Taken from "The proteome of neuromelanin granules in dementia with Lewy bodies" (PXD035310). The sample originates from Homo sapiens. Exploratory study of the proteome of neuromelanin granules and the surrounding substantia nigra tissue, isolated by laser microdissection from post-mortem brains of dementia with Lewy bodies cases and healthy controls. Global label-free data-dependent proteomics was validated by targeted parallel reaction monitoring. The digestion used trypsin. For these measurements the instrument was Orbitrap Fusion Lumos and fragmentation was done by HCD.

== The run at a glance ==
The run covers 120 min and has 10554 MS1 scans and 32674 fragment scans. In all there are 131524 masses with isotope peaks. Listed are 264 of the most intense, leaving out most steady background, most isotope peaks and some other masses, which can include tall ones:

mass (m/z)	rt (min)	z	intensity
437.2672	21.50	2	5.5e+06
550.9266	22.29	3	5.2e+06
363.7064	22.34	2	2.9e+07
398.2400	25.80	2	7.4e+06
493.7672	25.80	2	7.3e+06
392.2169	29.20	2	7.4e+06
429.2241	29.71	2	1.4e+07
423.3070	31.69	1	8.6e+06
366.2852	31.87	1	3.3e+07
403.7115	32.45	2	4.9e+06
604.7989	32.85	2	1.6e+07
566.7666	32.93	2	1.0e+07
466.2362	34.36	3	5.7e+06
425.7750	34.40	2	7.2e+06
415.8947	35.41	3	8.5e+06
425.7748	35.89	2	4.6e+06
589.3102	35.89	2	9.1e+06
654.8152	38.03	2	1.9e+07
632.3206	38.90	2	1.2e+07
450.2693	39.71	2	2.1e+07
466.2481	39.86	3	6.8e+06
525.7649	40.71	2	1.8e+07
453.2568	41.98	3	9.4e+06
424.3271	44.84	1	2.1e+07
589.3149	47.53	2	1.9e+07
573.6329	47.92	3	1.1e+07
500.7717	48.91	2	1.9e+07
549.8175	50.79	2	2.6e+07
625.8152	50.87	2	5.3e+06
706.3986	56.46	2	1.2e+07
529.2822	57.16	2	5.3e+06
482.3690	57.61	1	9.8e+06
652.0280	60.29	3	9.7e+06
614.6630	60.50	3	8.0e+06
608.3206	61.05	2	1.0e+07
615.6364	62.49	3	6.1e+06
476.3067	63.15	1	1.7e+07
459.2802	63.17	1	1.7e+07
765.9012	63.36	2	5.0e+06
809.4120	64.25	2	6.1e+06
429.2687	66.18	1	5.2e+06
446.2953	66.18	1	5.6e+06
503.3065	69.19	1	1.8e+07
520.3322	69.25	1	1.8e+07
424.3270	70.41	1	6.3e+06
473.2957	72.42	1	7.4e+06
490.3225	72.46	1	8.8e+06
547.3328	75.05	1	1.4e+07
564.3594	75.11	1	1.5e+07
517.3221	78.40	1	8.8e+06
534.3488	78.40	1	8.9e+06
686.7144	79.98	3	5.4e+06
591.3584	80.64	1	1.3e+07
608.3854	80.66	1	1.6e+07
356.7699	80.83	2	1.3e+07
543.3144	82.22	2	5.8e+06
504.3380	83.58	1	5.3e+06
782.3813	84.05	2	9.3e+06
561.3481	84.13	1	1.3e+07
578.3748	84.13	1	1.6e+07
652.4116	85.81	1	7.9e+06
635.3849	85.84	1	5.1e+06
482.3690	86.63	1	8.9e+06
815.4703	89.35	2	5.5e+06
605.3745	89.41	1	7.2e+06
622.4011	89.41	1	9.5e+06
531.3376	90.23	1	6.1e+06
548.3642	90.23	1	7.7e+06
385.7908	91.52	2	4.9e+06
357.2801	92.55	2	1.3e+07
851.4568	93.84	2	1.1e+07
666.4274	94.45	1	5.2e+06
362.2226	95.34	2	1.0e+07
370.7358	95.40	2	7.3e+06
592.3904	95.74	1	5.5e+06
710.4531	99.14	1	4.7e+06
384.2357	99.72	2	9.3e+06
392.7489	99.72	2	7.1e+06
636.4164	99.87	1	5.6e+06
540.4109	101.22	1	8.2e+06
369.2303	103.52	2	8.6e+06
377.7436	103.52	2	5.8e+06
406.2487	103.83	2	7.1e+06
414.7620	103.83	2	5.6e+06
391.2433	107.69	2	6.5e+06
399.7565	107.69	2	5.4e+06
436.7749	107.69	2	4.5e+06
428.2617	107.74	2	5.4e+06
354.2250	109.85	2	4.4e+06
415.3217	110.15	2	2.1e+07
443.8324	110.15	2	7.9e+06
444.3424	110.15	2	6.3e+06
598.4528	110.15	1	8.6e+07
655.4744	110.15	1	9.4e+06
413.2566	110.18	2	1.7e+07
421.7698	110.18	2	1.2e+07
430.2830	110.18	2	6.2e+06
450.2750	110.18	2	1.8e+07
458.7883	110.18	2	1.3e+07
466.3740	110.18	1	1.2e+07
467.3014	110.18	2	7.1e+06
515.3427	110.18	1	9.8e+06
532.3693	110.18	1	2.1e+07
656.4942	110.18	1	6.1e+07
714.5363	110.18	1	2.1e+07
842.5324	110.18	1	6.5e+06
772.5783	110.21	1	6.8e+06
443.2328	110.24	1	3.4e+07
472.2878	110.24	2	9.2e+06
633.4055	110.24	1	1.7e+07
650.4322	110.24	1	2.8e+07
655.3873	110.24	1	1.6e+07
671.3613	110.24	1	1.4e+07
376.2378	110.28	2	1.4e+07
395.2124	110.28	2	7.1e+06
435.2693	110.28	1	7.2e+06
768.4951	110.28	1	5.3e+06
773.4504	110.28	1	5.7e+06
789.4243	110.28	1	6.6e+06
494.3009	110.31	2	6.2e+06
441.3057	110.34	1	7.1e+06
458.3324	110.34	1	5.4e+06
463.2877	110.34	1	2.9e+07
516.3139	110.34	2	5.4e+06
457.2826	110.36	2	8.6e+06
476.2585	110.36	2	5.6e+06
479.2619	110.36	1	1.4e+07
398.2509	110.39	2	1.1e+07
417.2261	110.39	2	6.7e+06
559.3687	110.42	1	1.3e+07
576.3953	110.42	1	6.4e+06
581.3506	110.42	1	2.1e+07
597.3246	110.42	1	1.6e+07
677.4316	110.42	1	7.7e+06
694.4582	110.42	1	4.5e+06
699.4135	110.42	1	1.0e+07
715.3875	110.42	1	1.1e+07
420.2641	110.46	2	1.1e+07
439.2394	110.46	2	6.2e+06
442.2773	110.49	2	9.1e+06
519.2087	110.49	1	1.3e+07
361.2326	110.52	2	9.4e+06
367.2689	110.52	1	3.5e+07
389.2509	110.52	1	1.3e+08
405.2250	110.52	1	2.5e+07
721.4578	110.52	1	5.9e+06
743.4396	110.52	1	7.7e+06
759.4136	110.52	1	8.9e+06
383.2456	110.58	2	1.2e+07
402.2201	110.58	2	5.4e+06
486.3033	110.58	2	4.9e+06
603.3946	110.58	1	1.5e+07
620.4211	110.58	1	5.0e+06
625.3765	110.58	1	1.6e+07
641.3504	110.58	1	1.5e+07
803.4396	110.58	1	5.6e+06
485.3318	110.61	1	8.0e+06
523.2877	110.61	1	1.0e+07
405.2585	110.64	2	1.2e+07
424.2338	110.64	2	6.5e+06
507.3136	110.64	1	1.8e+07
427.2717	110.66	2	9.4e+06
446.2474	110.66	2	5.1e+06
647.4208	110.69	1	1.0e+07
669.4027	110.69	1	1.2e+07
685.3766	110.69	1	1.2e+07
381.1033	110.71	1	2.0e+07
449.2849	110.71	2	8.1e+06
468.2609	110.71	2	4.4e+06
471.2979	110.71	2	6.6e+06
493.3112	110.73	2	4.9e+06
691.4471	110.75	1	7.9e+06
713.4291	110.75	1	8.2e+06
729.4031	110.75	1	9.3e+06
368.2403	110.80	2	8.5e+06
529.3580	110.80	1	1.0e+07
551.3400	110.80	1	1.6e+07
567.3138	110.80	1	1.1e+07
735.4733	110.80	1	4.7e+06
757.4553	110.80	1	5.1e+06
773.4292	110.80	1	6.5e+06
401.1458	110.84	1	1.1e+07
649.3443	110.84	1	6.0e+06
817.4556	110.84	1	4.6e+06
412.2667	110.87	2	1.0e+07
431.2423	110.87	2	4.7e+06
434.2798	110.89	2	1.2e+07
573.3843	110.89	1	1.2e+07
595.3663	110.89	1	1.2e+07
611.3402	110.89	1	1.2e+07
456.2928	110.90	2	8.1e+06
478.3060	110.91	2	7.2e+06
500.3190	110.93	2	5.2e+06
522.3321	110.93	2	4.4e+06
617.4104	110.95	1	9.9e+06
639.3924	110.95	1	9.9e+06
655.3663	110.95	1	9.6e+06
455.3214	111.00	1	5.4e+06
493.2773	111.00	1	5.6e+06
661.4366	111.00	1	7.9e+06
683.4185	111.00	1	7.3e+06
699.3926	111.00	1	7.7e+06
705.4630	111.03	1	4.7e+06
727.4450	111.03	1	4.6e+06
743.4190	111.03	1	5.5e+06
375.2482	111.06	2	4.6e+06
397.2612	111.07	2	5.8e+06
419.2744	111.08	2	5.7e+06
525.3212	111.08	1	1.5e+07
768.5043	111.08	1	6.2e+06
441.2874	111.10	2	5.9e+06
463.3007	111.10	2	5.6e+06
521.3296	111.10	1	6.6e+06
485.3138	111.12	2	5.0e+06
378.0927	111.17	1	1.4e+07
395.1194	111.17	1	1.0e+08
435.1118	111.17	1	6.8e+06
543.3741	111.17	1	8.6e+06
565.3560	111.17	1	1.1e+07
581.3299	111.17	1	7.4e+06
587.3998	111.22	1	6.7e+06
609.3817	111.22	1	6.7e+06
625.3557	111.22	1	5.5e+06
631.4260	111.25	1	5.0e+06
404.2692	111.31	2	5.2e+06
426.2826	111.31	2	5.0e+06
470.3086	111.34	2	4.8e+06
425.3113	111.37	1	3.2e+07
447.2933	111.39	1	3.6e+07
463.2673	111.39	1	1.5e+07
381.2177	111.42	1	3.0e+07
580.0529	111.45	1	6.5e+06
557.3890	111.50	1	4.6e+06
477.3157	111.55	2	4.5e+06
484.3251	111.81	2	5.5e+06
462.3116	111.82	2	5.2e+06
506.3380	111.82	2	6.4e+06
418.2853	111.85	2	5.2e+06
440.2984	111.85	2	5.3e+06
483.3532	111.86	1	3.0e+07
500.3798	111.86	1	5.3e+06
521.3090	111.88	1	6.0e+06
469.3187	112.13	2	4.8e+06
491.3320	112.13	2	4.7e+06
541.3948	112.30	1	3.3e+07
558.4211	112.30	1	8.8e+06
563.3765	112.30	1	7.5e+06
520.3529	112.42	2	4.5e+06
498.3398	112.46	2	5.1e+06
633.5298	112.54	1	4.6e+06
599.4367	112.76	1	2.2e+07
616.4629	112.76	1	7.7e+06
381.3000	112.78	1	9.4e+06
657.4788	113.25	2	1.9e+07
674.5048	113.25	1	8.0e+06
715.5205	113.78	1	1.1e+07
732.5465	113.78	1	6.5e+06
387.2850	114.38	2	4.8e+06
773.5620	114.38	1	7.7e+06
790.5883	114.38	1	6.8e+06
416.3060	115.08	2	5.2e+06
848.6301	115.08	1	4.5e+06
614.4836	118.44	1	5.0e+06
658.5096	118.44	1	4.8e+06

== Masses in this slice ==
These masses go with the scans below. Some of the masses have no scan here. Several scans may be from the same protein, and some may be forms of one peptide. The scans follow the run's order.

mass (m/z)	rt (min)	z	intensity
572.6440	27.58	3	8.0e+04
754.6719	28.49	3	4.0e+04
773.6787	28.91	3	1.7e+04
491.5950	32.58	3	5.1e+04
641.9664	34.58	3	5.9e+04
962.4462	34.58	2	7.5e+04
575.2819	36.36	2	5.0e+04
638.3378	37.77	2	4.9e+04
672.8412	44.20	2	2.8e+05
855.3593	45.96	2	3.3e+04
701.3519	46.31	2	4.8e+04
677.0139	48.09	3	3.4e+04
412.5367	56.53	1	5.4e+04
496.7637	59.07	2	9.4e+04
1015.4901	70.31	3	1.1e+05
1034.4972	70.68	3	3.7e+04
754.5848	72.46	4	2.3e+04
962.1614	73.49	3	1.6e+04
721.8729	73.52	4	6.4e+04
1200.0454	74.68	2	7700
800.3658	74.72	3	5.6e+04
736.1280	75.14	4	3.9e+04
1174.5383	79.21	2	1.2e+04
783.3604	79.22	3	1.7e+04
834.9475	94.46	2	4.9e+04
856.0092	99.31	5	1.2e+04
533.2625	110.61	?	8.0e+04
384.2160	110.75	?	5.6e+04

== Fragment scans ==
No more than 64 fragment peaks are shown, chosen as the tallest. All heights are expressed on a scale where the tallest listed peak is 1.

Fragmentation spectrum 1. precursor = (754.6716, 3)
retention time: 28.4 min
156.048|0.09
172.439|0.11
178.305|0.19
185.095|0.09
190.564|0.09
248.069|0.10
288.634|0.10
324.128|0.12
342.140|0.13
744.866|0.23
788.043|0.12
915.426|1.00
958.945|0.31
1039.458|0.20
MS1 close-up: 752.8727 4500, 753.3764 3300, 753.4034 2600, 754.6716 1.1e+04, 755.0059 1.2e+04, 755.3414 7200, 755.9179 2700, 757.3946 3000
Suggested sequence: ANC[+57.0215]SPEDPC[+57.0215]QETVSKPEVSK
Estimated confidence: tentative
From: Proline-rich transmembrane protein 2 (PRRT2, Q7Z6L0), if the peptide is right
Fragment matches: C[+57.0215]S internal 248.069 | y13²⁺ 744.866 | y16²⁺ 915.426 | y17²⁺ 958.945

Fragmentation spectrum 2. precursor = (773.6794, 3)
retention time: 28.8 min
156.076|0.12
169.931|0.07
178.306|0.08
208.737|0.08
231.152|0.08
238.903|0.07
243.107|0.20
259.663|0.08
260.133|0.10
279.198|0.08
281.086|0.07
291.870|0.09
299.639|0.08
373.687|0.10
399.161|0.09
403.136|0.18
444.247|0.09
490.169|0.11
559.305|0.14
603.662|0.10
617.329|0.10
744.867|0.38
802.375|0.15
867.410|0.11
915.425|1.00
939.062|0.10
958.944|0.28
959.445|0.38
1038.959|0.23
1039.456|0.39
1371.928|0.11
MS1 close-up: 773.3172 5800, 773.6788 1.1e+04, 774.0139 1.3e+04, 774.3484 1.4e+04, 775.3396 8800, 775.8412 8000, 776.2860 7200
Suggested sequence: [+57.0215]-ANC[+57.0215]SPEDPC[+57.0215]QETVSKPEVSK
Estimated confidence: speculative
From: Proline-rich transmembrane protein 2 (PRRT2, Q7Z6L0), if the peptide is right
Fragment matches: b2 243.107 | b3 403.136 | y4-H2O 444.247 | b4 490.169 | y5 559.305 | y13²⁺ 744.867 | y14²⁺ 802.375 | y16²⁺ 915.425 | y17²⁺ 958.944 | y17²⁺ M+1 959.445 | y18²⁺ 1038.959 | y18²⁺ M+1 1039.456

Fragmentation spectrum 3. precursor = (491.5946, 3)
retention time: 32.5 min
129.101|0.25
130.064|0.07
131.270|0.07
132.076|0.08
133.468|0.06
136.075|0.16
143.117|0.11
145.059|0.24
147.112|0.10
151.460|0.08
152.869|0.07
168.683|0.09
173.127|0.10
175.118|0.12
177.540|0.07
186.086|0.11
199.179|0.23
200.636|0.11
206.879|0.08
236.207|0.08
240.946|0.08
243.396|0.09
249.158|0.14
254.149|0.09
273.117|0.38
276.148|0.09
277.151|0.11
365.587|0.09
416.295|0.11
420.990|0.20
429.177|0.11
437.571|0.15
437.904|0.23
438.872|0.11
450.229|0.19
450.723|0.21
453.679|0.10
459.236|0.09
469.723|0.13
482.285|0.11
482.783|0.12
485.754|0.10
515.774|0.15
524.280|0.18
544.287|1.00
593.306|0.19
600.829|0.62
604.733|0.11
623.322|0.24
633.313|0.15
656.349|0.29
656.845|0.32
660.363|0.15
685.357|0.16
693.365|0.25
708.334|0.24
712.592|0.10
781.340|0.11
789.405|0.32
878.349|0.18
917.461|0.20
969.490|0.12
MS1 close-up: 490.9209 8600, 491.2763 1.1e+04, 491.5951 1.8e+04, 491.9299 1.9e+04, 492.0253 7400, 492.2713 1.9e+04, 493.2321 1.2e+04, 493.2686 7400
Suggested sequence: SGQLGIQEEDLRK
Estimated confidence: firm
From: Secretogranin-2 (SCG2, P13521)
Fragment matches: y1-H2O 129.101 | b2 145.059 | y1 147.112 | GQ internal 186.086 | b3 273.117 | y3 416.295 | y7-H2O²⁺ 450.229 | y7-NH3²⁺ 450.723 | y7²⁺ 459.236 | y8²⁺ 515.774 | y9²⁺ 544.287 | y10²⁺ 600.829 | y11-NH3²⁺ 656.349 | y11-NH3²⁺ M+1 656.845 | y5 660.363 | y12²⁺ 693.365 | y6 789.405 | y7 917.461

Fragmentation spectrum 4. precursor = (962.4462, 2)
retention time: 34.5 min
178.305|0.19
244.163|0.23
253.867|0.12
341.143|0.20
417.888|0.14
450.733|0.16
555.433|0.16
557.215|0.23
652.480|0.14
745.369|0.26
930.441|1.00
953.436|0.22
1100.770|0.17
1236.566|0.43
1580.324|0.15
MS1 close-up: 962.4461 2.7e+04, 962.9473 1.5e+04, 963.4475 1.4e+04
Suggested sequence: [+42.0106]-AASSSEISEM[+15.9949]KGVEESPK
Estimated confidence: tentative
From: Proline-rich transmembrane protein 2 (PRRT2, Q7Z6L0), if the peptide is right
Fragment matches: y2 244.163 | b4-H2O 341.143 | b6-H2O 557.215 | y7 745.369 | precursor-CH4SO²⁺ 930.441 | precursor-H2O²⁺ 953.436 | b12 1236.566

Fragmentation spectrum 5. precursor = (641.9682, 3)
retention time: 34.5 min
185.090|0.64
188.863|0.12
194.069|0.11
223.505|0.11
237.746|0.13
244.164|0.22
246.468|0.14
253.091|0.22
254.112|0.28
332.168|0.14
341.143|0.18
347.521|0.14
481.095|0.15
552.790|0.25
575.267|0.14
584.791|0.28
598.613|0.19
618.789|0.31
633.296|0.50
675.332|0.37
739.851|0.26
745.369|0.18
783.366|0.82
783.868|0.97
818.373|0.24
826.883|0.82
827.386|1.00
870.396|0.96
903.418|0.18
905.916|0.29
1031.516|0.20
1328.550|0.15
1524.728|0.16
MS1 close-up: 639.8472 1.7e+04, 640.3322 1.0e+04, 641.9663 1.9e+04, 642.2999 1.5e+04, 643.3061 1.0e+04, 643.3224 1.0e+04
Suggested sequence: [+42.0106]-AASSSEISEM[+15.9949]KGVEESPK
Estimated confidence: firm
From: Proline-rich transmembrane protein 2 (PRRT2, Q7Z6L0)
Fragment matches: b2 185.090 | y2 244.164 | b3-H2O 254.112 | b4-H2O 341.143 | y10²⁺ 575.267 | y11²⁺ 618.789 | y12²⁺ 675.332 | y13²⁺ 739.851 | y7 745.369 | y14²⁺ 783.366 | y14²⁺ M+1 783.868 | y15-NH3²⁺ 818.373 | y15²⁺ 826.883 | y15²⁺ M+1 827.386 | y16²⁺ 870.396 | y17²⁺ 905.916

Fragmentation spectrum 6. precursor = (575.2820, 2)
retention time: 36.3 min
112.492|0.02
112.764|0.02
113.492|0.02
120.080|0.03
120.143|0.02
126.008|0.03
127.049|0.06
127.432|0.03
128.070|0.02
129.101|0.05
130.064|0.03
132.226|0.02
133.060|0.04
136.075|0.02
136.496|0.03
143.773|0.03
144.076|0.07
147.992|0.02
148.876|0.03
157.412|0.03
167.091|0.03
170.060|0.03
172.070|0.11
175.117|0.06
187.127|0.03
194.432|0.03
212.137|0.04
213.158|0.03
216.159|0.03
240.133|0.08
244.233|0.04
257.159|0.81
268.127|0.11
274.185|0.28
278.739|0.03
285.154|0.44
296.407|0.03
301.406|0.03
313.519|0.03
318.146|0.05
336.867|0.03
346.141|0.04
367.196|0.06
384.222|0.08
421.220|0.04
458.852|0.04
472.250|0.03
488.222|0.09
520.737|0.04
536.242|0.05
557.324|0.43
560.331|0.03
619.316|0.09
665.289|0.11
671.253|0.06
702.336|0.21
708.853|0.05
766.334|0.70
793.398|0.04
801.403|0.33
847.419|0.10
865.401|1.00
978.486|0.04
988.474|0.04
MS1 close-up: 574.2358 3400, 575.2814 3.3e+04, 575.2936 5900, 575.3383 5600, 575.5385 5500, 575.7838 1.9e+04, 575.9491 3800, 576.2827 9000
Suggested sequence: [+57.0215]-NLVTEDVM[+15.9949]R
Estimated confidence: fair
From: Glucose-6-phosphate isomerase (GPI, P06744), if the peptide is right
Fragment matches: a1 144.076 | b1 172.070 | y1 175.117 | LV internal 213.158 | a2 257.159 | b2-NH3 268.127 | b2 285.154 | b3-NH3 367.196 | b3 384.222 | y3 421.220 | y4-CH4SO 472.250 | y4 536.242 | y5 665.289 | y6-CH4SO 702.336 | y6 766.334 | y7-CH4SO 801.403 | y7 865.401 | y8 978.486

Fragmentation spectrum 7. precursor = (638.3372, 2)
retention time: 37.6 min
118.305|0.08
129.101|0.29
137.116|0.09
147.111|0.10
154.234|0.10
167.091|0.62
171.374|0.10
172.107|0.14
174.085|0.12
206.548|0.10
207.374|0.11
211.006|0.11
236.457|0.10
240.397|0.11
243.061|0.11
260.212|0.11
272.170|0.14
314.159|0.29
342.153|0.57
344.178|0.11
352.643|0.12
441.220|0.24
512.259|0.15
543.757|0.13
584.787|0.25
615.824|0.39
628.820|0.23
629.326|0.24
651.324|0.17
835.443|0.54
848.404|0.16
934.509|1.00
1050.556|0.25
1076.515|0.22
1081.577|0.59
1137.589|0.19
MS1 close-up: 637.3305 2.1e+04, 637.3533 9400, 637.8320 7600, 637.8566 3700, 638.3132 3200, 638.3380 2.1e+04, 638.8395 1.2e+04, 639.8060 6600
Suggested sequence: [+57.0215]-HFVALSTNTTK
Estimated confidence: tentative
Lower-ranked matches: H[+57.0215]FVALSTNTTK - speculative
From: Glucose-6-phosphate isomerase (GPI, P06744)
Fragment matches (best match): y1-H2O 129.101 | y1 147.111 | a1 167.091 | a2 314.159 | b2 342.153 | b3 441.220 | b4 512.259 | precursor-H2O²⁺ 629.326 | y6 651.324 | y8 835.443 | y9 934.509 | y10 1081.577

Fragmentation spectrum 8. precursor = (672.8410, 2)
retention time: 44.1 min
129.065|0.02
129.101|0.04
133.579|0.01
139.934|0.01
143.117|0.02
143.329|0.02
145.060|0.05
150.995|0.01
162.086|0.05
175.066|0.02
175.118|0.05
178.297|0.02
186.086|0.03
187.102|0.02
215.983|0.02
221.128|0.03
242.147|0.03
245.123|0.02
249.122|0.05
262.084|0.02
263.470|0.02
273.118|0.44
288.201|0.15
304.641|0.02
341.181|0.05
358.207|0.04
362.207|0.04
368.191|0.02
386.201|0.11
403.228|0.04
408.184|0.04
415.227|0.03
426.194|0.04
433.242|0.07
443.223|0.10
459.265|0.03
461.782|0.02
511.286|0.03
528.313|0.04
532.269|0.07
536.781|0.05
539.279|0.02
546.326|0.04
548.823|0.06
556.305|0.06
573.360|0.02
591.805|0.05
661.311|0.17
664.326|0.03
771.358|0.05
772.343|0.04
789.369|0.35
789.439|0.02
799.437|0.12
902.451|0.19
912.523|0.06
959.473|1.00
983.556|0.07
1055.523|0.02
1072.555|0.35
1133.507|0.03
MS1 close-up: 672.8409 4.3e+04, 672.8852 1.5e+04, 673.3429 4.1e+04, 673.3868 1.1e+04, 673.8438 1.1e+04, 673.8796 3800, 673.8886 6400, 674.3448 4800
Compared with scan 3, this peptide measures about 128.09 Da lighter. Recurring here: that scan's b2 and b3. Moved by the same mass, divided by the ion's charge: scan 3's y3 to 288.201 (y2 here), y5 to 532.269 (y4 here), y6 to 661.311 (y5 here), y7 to 789.369 (y6 here), y10²⁺ to 536.781 (y9²⁺ here).
Suggested sequence: SGQLGIQEEDLR
Estimated confidence: firm
From: Secretogranin-2 (SCG2, P13521)
Fragment matches: b2 145.060 | y1 175.118 | GQ internal 186.086 | QL internal 242.147 | a3 245.123 | b3 273.118 | y2 288.201 | a4 358.207 | b4-H2O 368.191 | b4 386.201 | y3 403.228 | a5 415.227 | b5-NH3 426.194 | b5 443.223 | a6 528.313 | y4 532.269 | y9²⁺ 536.781 | b6-NH3 539.279 | b6 556.305 | y10-H2O²⁺ 591.805 | y5 661.311 | precursor-NH3²⁺ 664.326 | y6-H2O 771.358 | y6-NH3 772.343 | y6 789.369 | y7 902.451 | y8 959.473 | y9-NH3 1055.523 | y9 1072.555

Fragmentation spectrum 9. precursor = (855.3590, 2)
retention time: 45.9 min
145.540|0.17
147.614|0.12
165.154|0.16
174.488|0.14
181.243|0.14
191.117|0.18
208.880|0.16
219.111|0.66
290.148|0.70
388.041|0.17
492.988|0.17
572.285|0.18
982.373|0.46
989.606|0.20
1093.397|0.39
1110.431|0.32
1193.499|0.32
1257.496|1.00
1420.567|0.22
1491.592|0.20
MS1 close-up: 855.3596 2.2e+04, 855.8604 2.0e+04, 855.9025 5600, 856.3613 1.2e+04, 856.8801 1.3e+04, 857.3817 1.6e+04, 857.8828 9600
Suggested sequence: FAAYFQQGDM[+15.9949]ESN[+0.9840]GK
Estimated confidence: fair
Lower-ranked matches: FAAYFQQ[+0.9840]GDM[+15.9949]ESNGK - speculative
From: Glucose-6-phosphate isomerase (GPI, P06744)
Fragment matches (best match): a2 191.117 | b2 219.111 | b3 290.148 | y9 982.373 | y10-NH3 1093.397 | y10 1110.431 | y11-CH4SO 1193.499 | y11 1257.496 | y12 1420.567 | y13 1491.592

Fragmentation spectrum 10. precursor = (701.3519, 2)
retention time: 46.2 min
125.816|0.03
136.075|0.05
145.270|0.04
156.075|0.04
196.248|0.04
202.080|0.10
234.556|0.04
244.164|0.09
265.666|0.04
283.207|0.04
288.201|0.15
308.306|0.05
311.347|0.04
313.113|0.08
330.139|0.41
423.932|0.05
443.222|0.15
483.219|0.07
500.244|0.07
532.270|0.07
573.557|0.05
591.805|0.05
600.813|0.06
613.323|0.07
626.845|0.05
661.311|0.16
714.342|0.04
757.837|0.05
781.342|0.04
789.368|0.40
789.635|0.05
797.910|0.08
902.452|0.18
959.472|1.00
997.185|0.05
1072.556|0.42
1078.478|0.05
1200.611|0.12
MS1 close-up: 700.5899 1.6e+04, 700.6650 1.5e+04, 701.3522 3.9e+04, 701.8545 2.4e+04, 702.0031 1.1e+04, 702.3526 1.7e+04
Against scan 8, the neutral mass is about 57.02 Da heavier. Shared peaks include scan 8's y2, y4, y5, y6, y7, y8 and y9. Moved by the same mass: that scan's b2 to 202.080, b3 to 330.139, b4 to 443.222, b5 to 500.244, b6 to 613.323.
Suggested sequence: [+57.0215]-SGQLGIQEEDLR
Estimated confidence: fair
From: Secretogranin-2 (SCG2, P13521), if the peptide is right
Fragment matches: b2 202.080 | y2 288.201 | b3-NH3 313.113 | b3 330.139 | b4 443.222 | b5-NH3 483.219 | b5 500.244 | y4 532.270 | y10-H2O²⁺ 591.805 | y10²⁺ 600.813 | b6 613.323 | y5 661.311 | y6 789.368 | y7 902.452 | y8 959.472 | y9 1072.556 | y10 1200.611

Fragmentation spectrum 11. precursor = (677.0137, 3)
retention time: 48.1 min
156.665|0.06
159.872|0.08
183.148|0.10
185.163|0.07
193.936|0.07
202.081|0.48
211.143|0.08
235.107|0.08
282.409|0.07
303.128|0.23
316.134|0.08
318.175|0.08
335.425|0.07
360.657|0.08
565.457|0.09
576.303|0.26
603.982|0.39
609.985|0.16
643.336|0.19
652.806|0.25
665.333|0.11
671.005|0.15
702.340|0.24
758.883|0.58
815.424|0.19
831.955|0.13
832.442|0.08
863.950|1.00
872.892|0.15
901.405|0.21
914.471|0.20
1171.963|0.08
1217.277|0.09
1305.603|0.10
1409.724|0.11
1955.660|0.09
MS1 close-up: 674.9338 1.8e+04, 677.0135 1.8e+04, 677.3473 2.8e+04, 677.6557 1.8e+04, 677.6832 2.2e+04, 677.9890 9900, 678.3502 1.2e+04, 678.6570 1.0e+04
Suggested sequence: SNTPILVDGKDVM[+15.9949]PEVNK[+57.0215]
Estimated confidence: speculative
Lower-ranked matches: SNTPILVDGKDVM[+15.9949]PE[+57.0215]VNK - speculative
From: Glucose-6-phosphate isomerase (GPI, P06744), if the peptide is right
Fragment matches (best match): PI-CO internal 183.148 | b2 202.081 | PI internal 211.143 | b3 303.128 | y2 318.175 | y15³⁺ 576.303 | y16³⁺ 609.985 | y5 643.336 | y11²⁺ 652.806 | precursor-H2O³⁺ 671.005 | y12²⁺ 702.340 | y13²⁺ 758.883 | y14²⁺ 815.424 | y15-CH4SO²⁺ 831.955 | y15²⁺ 863.950 | y16²⁺ 914.471

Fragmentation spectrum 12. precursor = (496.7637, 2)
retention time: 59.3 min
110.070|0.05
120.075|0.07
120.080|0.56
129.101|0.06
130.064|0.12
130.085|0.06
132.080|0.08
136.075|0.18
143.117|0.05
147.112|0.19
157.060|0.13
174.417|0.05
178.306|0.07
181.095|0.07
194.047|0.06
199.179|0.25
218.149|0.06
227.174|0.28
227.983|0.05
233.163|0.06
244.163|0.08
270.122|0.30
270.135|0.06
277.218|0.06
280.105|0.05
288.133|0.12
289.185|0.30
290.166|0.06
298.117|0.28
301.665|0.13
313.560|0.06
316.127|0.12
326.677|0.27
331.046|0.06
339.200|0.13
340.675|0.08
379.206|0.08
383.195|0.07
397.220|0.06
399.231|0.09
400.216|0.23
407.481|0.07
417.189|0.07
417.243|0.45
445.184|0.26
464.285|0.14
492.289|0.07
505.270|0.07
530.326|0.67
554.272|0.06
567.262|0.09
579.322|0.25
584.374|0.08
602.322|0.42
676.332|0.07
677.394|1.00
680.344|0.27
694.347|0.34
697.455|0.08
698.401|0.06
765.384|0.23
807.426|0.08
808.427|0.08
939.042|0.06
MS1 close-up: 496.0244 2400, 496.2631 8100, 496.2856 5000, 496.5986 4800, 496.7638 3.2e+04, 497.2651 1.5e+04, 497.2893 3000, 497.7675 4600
Suggested sequence: EWFLQAAK
Estimated confidence: firm
From: Glucose-6-phosphate isomerase (GPI, P06744)
Fragment matches: immonium F 120.080 | y1-H2O 129.101 | y1-NH3 130.085 | y1 147.112 | y2 218.149 | a2 288.133 | y3 289.185 | b2-H2O 298.117 | b2 316.127 | y6²⁺ 339.200 | y4-H2O 399.231 | y4-NH3 400.216 | y4 417.243 | b3-H2O 445.184 | y5 530.326 | y6 677.394

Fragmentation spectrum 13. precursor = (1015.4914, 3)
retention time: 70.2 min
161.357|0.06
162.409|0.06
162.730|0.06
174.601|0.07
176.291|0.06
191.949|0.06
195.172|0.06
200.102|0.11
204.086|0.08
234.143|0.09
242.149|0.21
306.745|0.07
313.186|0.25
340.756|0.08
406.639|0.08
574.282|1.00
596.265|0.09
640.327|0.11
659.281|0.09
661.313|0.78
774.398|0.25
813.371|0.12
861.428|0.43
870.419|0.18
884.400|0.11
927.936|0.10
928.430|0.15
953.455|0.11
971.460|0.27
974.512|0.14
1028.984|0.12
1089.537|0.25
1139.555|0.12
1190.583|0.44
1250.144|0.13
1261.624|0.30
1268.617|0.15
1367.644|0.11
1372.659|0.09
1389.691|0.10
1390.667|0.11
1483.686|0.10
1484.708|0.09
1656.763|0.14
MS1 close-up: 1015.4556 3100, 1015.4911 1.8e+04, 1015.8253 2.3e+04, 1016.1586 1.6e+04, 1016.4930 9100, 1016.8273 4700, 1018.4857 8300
Suggested sequence: AGLAPETTETPAGASETAQATDLSLSPGGESK
Estimated confidence: firm
From: Proline-rich transmembrane protein 2 (PRRT2, Q7Z6L0)
Fragment matches: AQ internal 200.102 | y2 234.143 | b3 242.149 | b4 313.186 | y6 574.282 | b7 640.327 | PETTET internal 659.281 | y7 661.313 | y8 774.398 | y9 861.428 | b9 870.419 | y20²⁺ 953.455 | b10 971.460 | y10 974.512 | y22-NH3²⁺ 1028.984 | y11 1089.537 | b12 1139.555 | y12 1190.583 | y13 1261.624 | y14-NH3 1372.659 | y14 1389.691 | b16 1483.686

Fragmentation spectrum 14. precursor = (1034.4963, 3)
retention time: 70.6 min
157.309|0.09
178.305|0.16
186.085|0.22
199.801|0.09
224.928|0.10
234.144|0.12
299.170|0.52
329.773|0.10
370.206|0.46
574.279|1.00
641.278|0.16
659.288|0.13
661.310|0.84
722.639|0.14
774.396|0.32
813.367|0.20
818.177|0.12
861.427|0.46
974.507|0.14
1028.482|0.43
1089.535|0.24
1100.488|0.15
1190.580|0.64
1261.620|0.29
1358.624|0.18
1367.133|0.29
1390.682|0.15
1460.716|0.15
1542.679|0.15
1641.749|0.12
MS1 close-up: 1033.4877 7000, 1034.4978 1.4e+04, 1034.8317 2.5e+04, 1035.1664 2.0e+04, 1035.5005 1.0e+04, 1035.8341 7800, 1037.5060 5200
Suggested sequence: [+57.0215]-AGLAPETTETPAGASETAQATDLSLSPGGESK
Estimated confidence: tentative
From: Proline-rich transmembrane protein 2 (PRRT2, Q7Z6L0), if the peptide is right
Fragment matches: b2 186.085 | y2 234.144 | b3 299.170 | b4 370.206 | y6 574.279 | PETTET internal 659.288 | y7 661.310 | y8 774.396 | y9 861.427 | y10 974.507 | b10 1028.482 | y11 1089.535 | y12 1190.580 | y13 1261.620 | y15 1460.716 | b17 1641.749

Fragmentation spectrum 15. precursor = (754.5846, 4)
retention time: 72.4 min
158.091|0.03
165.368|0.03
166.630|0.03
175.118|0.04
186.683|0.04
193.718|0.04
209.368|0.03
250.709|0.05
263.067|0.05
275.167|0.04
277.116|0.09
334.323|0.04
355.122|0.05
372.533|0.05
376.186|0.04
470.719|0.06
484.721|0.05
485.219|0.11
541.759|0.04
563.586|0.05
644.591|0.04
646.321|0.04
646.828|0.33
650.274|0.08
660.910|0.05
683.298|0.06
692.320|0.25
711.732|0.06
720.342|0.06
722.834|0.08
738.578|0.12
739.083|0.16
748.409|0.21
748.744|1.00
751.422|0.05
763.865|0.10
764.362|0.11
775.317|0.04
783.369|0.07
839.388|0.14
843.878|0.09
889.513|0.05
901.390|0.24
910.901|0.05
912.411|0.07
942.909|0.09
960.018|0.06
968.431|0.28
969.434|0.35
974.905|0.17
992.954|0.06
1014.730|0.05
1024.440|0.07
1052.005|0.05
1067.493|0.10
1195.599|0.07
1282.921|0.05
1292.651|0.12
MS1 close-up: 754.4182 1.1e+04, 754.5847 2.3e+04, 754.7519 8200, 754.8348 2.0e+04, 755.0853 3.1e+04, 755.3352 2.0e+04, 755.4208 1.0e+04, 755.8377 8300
Suggested sequence: DGKDYIFEVM[+15.9949]DC[+57.0215]SM[+15.9949]PLIGEHQVEDR
Estimated confidence: firm
From: Synapsin-2 (SYN2, Q92777)
Fragment matches: y1-NH3 158.091 | y1 175.118 | M[+15.9949]D internal 263.067 | FE internal 277.116 | FEV internal 376.186 | b8²⁺ 484.721 | y8²⁺ 485.219 | y9²⁺ 541.759 | y11²⁺ 646.828 | y16³⁺ 650.274 | y17³⁺ 683.298 | b6 692.320 | y12²⁺ 720.342 | precursor-CH4SO⁴⁺ 738.578 | y13²⁺ 763.865 | y13²⁺ M+1 764.362 | y6 783.369 | b7 839.388 | y14²⁺ 843.878 | y15²⁺ 901.390 | y7 912.411 | y16-CH4SO²⁺ 942.909 | b8 968.431 | y8 969.434 | y16²⁺ 974.905 | y17²⁺ 1024.440 | b9 1067.493 | y10 1195.599 | y11 1292.651

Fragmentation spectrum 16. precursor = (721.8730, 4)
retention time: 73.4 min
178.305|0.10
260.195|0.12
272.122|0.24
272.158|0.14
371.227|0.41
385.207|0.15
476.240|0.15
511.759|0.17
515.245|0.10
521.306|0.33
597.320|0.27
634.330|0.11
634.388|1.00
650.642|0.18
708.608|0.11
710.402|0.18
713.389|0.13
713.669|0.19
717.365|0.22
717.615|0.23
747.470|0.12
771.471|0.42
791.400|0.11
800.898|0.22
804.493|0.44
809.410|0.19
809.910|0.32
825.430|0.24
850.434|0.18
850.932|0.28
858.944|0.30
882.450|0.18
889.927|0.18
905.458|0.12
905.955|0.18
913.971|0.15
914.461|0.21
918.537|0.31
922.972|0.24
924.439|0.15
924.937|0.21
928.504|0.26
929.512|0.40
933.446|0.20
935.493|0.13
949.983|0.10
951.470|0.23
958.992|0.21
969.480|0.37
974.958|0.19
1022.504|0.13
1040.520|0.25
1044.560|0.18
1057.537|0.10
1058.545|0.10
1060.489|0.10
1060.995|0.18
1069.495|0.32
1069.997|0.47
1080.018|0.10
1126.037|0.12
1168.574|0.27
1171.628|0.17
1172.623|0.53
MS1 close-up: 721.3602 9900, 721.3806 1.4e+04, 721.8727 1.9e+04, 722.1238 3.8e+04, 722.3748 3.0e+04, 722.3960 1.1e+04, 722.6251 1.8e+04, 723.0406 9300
Suggested sequence: KIEPELDGSAQVTSHDASTNGLINFIK
Estimated confidence: firm
From: Glucose-6-phosphate isomerase (GPI, P06744)
Fragment matches: y2 260.195 | b3 371.227 | b9-H2O²⁺ 476.240 | b10-H2O²⁺ 511.759 | y4 521.306 | b5 597.320 | b12²⁺ 634.330 | y5 634.388 | b6 710.402 | precursor-H2O⁴⁺ 717.365 | precursor-NH3⁴⁺ 717.615 | y6 747.470 | y15-NH3²⁺ 800.898 | y7 804.493 | y15²⁺ 809.410 | y15²⁺ M+1 809.910 | b7 825.430 | y16-NH3²⁺ 850.434 | y16-NH3²⁺ M+1 850.932 | y16²⁺ 858.944 | b8 882.450 | b17²⁺ 889.927 | y17-H2O²⁺ 913.971 | y17-NH3²⁺ 914.461 | y8 918.537 | y17²⁺ 922.972 | b18-H2O²⁺ 924.439 | b18-H2O²⁺ M+1 924.937 | b18²⁺ 933.446 | y18-NH3²⁺ 949.983 | b9-H2O 951.470 | b9 969.480 | b19-H2O²⁺ 974.958 | b10-H2O 1022.504 | b10 1040.520 | b21-H2O²⁺ 1060.489 | b21-H2O²⁺ M+1 1060.995 | b21²⁺ 1069.495 | b21²⁺ M+1 1069.997 | b22²⁺ 1126.037 | b11 1168.574

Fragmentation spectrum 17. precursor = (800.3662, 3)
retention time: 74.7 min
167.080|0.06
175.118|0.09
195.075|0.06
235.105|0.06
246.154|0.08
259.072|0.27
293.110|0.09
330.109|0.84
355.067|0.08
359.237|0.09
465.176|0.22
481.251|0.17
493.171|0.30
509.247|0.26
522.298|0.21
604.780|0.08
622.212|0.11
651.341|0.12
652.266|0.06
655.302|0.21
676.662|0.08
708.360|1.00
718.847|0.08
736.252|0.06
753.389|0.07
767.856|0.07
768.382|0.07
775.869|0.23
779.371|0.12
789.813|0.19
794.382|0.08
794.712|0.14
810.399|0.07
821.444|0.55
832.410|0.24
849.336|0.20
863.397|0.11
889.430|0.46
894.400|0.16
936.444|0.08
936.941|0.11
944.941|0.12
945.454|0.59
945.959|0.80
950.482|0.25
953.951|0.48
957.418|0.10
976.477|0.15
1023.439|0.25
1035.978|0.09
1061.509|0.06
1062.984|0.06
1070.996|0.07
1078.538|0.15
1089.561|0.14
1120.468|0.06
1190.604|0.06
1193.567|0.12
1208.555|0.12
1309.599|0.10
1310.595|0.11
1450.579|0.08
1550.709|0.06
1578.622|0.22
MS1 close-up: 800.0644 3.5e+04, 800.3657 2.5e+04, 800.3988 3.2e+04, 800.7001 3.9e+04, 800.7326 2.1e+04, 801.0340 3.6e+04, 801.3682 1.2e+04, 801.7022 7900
Suggested sequence: [-17.0265]-QM[+15.9949]AYENLNDKDQELGEYLAR
Estimated confidence: firm
From: Secretogranin-2 (SCG2, P13521)
Fragment matches: y1 175.118 | b2-CH4SO 195.075 | AY internal 235.105 | y2 246.154 | b2 259.072 | YE internal 293.110 | b3 330.109 | y3 359.237 | a4 465.176 | b4 493.171 | y4 522.298 | b5 622.212 | y5 651.341 | b11-H2O²⁺ 652.266 | y6 708.360 | y12²⁺ 718.847 | b6 736.252 | y13²⁺ 775.869 | b13²⁺ 789.813 | y7 821.444 | y14²⁺ 832.410 | b7 849.336 | y15²⁺ 889.430 | y16-H2O²⁺ 944.941 | y8 950.482 | y16²⁺ 953.951 | y9-NH3 1061.509 | y18²⁺ 1070.996 | y9 1078.538 | y10 1193.567 | b13 1578.622

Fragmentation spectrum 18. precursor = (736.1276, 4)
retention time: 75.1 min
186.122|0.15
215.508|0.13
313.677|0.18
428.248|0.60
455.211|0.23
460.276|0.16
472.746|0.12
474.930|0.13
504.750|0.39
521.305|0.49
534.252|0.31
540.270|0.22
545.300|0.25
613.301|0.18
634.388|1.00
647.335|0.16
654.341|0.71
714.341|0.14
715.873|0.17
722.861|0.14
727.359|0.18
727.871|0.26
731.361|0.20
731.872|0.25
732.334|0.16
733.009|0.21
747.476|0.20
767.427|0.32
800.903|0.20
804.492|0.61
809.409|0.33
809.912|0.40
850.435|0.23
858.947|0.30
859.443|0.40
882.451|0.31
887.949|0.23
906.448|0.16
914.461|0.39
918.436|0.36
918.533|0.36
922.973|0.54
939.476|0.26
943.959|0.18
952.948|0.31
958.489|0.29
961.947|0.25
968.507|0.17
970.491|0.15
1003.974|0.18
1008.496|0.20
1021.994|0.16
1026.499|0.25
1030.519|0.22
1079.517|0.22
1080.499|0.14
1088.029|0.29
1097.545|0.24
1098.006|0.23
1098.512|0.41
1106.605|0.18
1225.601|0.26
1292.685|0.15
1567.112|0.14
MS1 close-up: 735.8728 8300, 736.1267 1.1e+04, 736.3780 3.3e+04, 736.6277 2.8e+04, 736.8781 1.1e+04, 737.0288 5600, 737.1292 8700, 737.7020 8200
Compared with scan 16, the neutral mass is about 57.02 Da heavier. Recurring here: that scan's y4, y5, y6, y7, y8, y15²⁺, y16²⁺ and y17²⁺. Shifted by that mass: that scan's b3 to 428.248, b5 to 654.341, b6 to 767.427, b7 to 882.451, b8 to 939.476.
Suggested sequence: K[+57.0215]IEPELDGSAQVTSHDASTNGLINFIK
Estimated confidence: fair
Lower-ranked matches: [+57.0215]-KIEPELDGSAQVTSHDASTNGLINFIK - speculative
From: Glucose-6-phosphate isomerase (GPI, P06744)
Fragment matches (best match): b3 428.248 | PELD internal 455.211 | b9-H2O²⁺ 504.750 | y4 521.305 | b10-H2O²⁺ 540.270 | y10-NH3²⁺ 545.300 | b11²⁺ 613.301 | y5 634.388 | b5 654.341 | precursor-NH3⁴⁺ 731.872 | b21³⁺ 732.334 | y6 747.476 | b6 767.427 | y15-NH3²⁺ 800.903 | y7 804.492 | y15²⁺ 809.409 | y15²⁺ M+1 809.912 | y16-NH3²⁺ 850.435 | y16²⁺ 858.947 | y16²⁺ M+1 859.443 | b7 882.451 | y17-NH3²⁺ 914.461 | b17²⁺ 918.436 | y8 918.533 | y17²⁺ 922.973 | b8 939.476 | b18-H2O²⁺ 952.948 | y18²⁺ 958.489 | b18²⁺ 961.947 | b19-NH3²⁺ 1003.974 | b9-H2O 1008.496 | y20-NH3²⁺ 1021.994 | b9 1026.499 | y20²⁺ 1030.519 | b10-H2O 1079.517 | b10-NH3 1080.499 | y21²⁺ 1088.029 | b10 1097.545 | b21²⁺ 1098.006 | b21²⁺ M+1 1098.512 | y10 1106.605 | b11 1225.601 | y12 1292.685

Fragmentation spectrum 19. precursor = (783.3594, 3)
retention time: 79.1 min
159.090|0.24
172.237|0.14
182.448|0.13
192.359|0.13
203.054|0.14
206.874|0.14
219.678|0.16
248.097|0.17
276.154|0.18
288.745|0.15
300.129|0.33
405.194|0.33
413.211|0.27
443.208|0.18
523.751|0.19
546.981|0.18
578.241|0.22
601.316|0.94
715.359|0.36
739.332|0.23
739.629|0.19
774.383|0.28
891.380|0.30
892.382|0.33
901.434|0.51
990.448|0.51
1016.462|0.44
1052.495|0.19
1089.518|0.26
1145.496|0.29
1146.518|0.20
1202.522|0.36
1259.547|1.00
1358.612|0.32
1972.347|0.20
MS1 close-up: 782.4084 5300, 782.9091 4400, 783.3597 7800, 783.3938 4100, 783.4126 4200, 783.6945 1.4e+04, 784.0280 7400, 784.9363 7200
Suggested sequence: ANNIAYEDVVGGEDWNPVEEK
Estimated confidence: firm
From: Secretogranin-2 (SCG2, P13521)
Fragment matches: immonium W 159.090 | y2 276.154 | b3 300.129 | y3 405.194 | b4 413.211 | EDVV internal 443.208 | y5 601.316 | y6 715.359 | b8 891.380 | b8 M+1 892.382 | y7 901.434 | b9 990.448 | y8 1016.462 | b10 1089.518 | y9 1145.496 | y10 1202.522 | y11 1259.547 | y12 1358.612

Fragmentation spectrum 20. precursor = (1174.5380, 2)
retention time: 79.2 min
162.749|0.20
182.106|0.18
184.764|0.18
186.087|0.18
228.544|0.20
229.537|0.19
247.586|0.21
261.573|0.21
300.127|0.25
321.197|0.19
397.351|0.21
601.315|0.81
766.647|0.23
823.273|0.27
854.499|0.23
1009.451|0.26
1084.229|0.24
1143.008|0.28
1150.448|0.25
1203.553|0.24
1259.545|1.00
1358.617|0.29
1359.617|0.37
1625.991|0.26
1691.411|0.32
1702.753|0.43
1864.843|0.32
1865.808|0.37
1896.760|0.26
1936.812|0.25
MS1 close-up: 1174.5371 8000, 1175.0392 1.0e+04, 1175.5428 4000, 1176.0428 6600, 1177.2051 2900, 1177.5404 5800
Same neutral mass as scan 19, at another charge and at about the same time. Recurring here: scan 19's b3, y5, y11 and y12.
Suggested sequence: ANNIAYEDVVGGEDWNPVEEK
Estimated confidence: good
From: Secretogranin-2 (SCG2, P13521)
Fragment matches: b2 186.087 | b3 300.127 | y5 601.315 | b12 1203.553 | y11 1259.545 | y12 1358.617 | y12 M+1 1359.617 | y16 1864.843

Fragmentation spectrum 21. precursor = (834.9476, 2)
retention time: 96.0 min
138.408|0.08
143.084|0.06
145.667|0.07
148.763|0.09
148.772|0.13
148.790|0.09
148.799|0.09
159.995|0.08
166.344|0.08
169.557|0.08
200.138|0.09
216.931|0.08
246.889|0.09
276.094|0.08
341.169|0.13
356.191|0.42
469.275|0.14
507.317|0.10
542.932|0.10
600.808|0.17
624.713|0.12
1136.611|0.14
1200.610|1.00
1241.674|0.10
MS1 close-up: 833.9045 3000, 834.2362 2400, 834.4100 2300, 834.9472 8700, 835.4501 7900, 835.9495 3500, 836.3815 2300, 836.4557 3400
Suggested sequence: NLQIPPEDLIEM[+15.9949]LK
Estimated confidence: tentative
From: Secretogranin-2 (SCG2, P13521), if the peptide is right
Fragment matches: a2 200.138 | b3 356.191 | b4 469.275 | y10²⁺ 600.808 | y10 1200.610

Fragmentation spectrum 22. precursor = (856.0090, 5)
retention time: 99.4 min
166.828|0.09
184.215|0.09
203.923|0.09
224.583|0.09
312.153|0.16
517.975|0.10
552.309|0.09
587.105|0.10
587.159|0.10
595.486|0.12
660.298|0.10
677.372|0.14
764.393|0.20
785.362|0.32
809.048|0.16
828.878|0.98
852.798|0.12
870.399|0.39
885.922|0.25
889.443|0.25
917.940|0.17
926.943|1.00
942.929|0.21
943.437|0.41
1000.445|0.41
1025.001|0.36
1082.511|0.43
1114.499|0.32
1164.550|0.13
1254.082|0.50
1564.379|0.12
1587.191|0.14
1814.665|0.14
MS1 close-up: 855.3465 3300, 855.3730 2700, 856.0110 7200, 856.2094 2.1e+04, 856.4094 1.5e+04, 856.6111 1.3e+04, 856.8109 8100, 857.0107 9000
Suggested sequence: TGEKPN[+0.9840]GSVEPERELDLPVDLDDISEADLDHPDLFQNR
Estimated confidence: fair
From: Secretogranin-2 (SCG2, P13521), if the peptide is right
Fragment matches: PVD internal 312.153 | y5 677.372 | y13²⁺ 785.362 | y14²⁺ 828.878 | b16²⁺ 870.399 | y7 889.443 | b17-H2O²⁺ 917.940 | b17²⁺ 926.943 | y16²⁺ 942.929 | y16²⁺ M+1 943.437 | b10 1000.445 | b19²⁺ 1025.001 | b20²⁺ 1082.511 | y19²⁺ 1114.499 | b23²⁺ 1254.082

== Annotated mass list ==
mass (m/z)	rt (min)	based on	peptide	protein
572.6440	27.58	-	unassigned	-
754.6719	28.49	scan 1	ANC[+57.0215]SPEDPC[+57.0215]QETVSKPEVSK (uncertain)	PRRT2, if the peptide is right
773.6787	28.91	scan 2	[+57.0215]-ANC[+57.0215]SPEDPC[+57.0215]QETVSKPEVSK (only a guess)	PRRT2, if the peptide is right
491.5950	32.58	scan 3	SGQLGIQEEDLRK	SCG2
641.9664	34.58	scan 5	[+42.0106]-AASSSEISEM[+15.9949]KGVEESPK	PRRT2
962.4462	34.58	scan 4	[+42.0106]-AASSSEISEM[+15.9949]KGVEESPK (uncertain)	PRRT2, if the peptide is right
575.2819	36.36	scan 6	[+57.0215]-NLVTEDVM[+15.9949]R (uncertain)	GPI, if the peptide is right
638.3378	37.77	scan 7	[+57.0215]-HFVALSTNTTK (site uncertain)	GPI
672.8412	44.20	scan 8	SGQLGIQEEDLR	SCG2
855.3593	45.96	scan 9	FAAYFQQGDM[+15.9949]ESN[+0.9840]GK (site uncertain)	GPI
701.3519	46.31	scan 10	[+57.0215]-SGQLGIQEEDLR (uncertain)	SCG2, if the peptide is right
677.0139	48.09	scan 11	SNTPILVDGKDVM[+15.9949]PEVNK[+57.0215] (only a guess)	GPI, if the peptide is right
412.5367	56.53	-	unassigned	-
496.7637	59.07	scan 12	EWFLQAAK	GPI
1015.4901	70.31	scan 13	AGLAPETTETPAGASETAQATDLSLSPGGESK	PRRT2
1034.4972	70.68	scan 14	[+57.0215]-AGLAPETTETPAGASETAQATDLSLSPGGESK (only a guess)	PRRT2, if the peptide is right
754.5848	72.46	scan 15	DGKDYIFEVM[+15.9949]DC[+57.0215]SM[+15.9949]PLIGEHQVEDR	SYN2
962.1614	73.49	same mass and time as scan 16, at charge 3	KIEPELDGSAQVTSHDASTNGLINFIK	GPI
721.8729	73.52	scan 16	KIEPELDGSAQVTSHDASTNGLINFIK	GPI
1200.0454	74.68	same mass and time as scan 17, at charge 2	[-17.0265]-QM[+15.9949]AYENLNDKDQELGEYLAR	SCG2
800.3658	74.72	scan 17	[-17.0265]-QM[+15.9949]AYENLNDKDQELGEYLAR	SCG2
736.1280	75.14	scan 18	K[+57.0215]IEPELDGSAQVTSHDASTNGLINFIK (site uncertain)	GPI
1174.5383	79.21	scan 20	ANNIAYEDVVGGEDWNPVEEK	SCG2
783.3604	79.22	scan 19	ANNIAYEDVVGGEDWNPVEEK	SCG2
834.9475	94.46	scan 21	NLQIPPEDLIEM[+15.9949]LK (uncertain)	SCG2, if the peptide is right
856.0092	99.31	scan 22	TGEKPN[+0.9840]GSVEPERELDLPVDLDDISEADLDHPDLFQNR (uncertain)	SCG2, if the peptide is right
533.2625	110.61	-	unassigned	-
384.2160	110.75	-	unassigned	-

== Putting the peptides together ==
- Scans 3, 8, 17, 19 and 20: 4 peptides of Secretogranin-2 (SCG2, P13521). These scans cover residues 236-256, 285-297 and 491-510 of its 617 residues. Scans 10, 21 and 22 may belong here too.
- Scans 5 and 13: 2 peptides of Proline-rich transmembrane protein 2 (PRRT2, Q7Z6L0). These scans cover residues 2-19 and 65-96 of its 340 residues. Scans 1, 2, 4 and 14 may belong here too.
- Scans 7, 9, 12, 16 and 18: 4 peptides of Glucose-6-phosphate isomerase (GPI, P06744). These scans cover residues 227-234, 242-252, 348-362 and 524-550 of its 558 residues. Scans 6 and 11 may belong here too.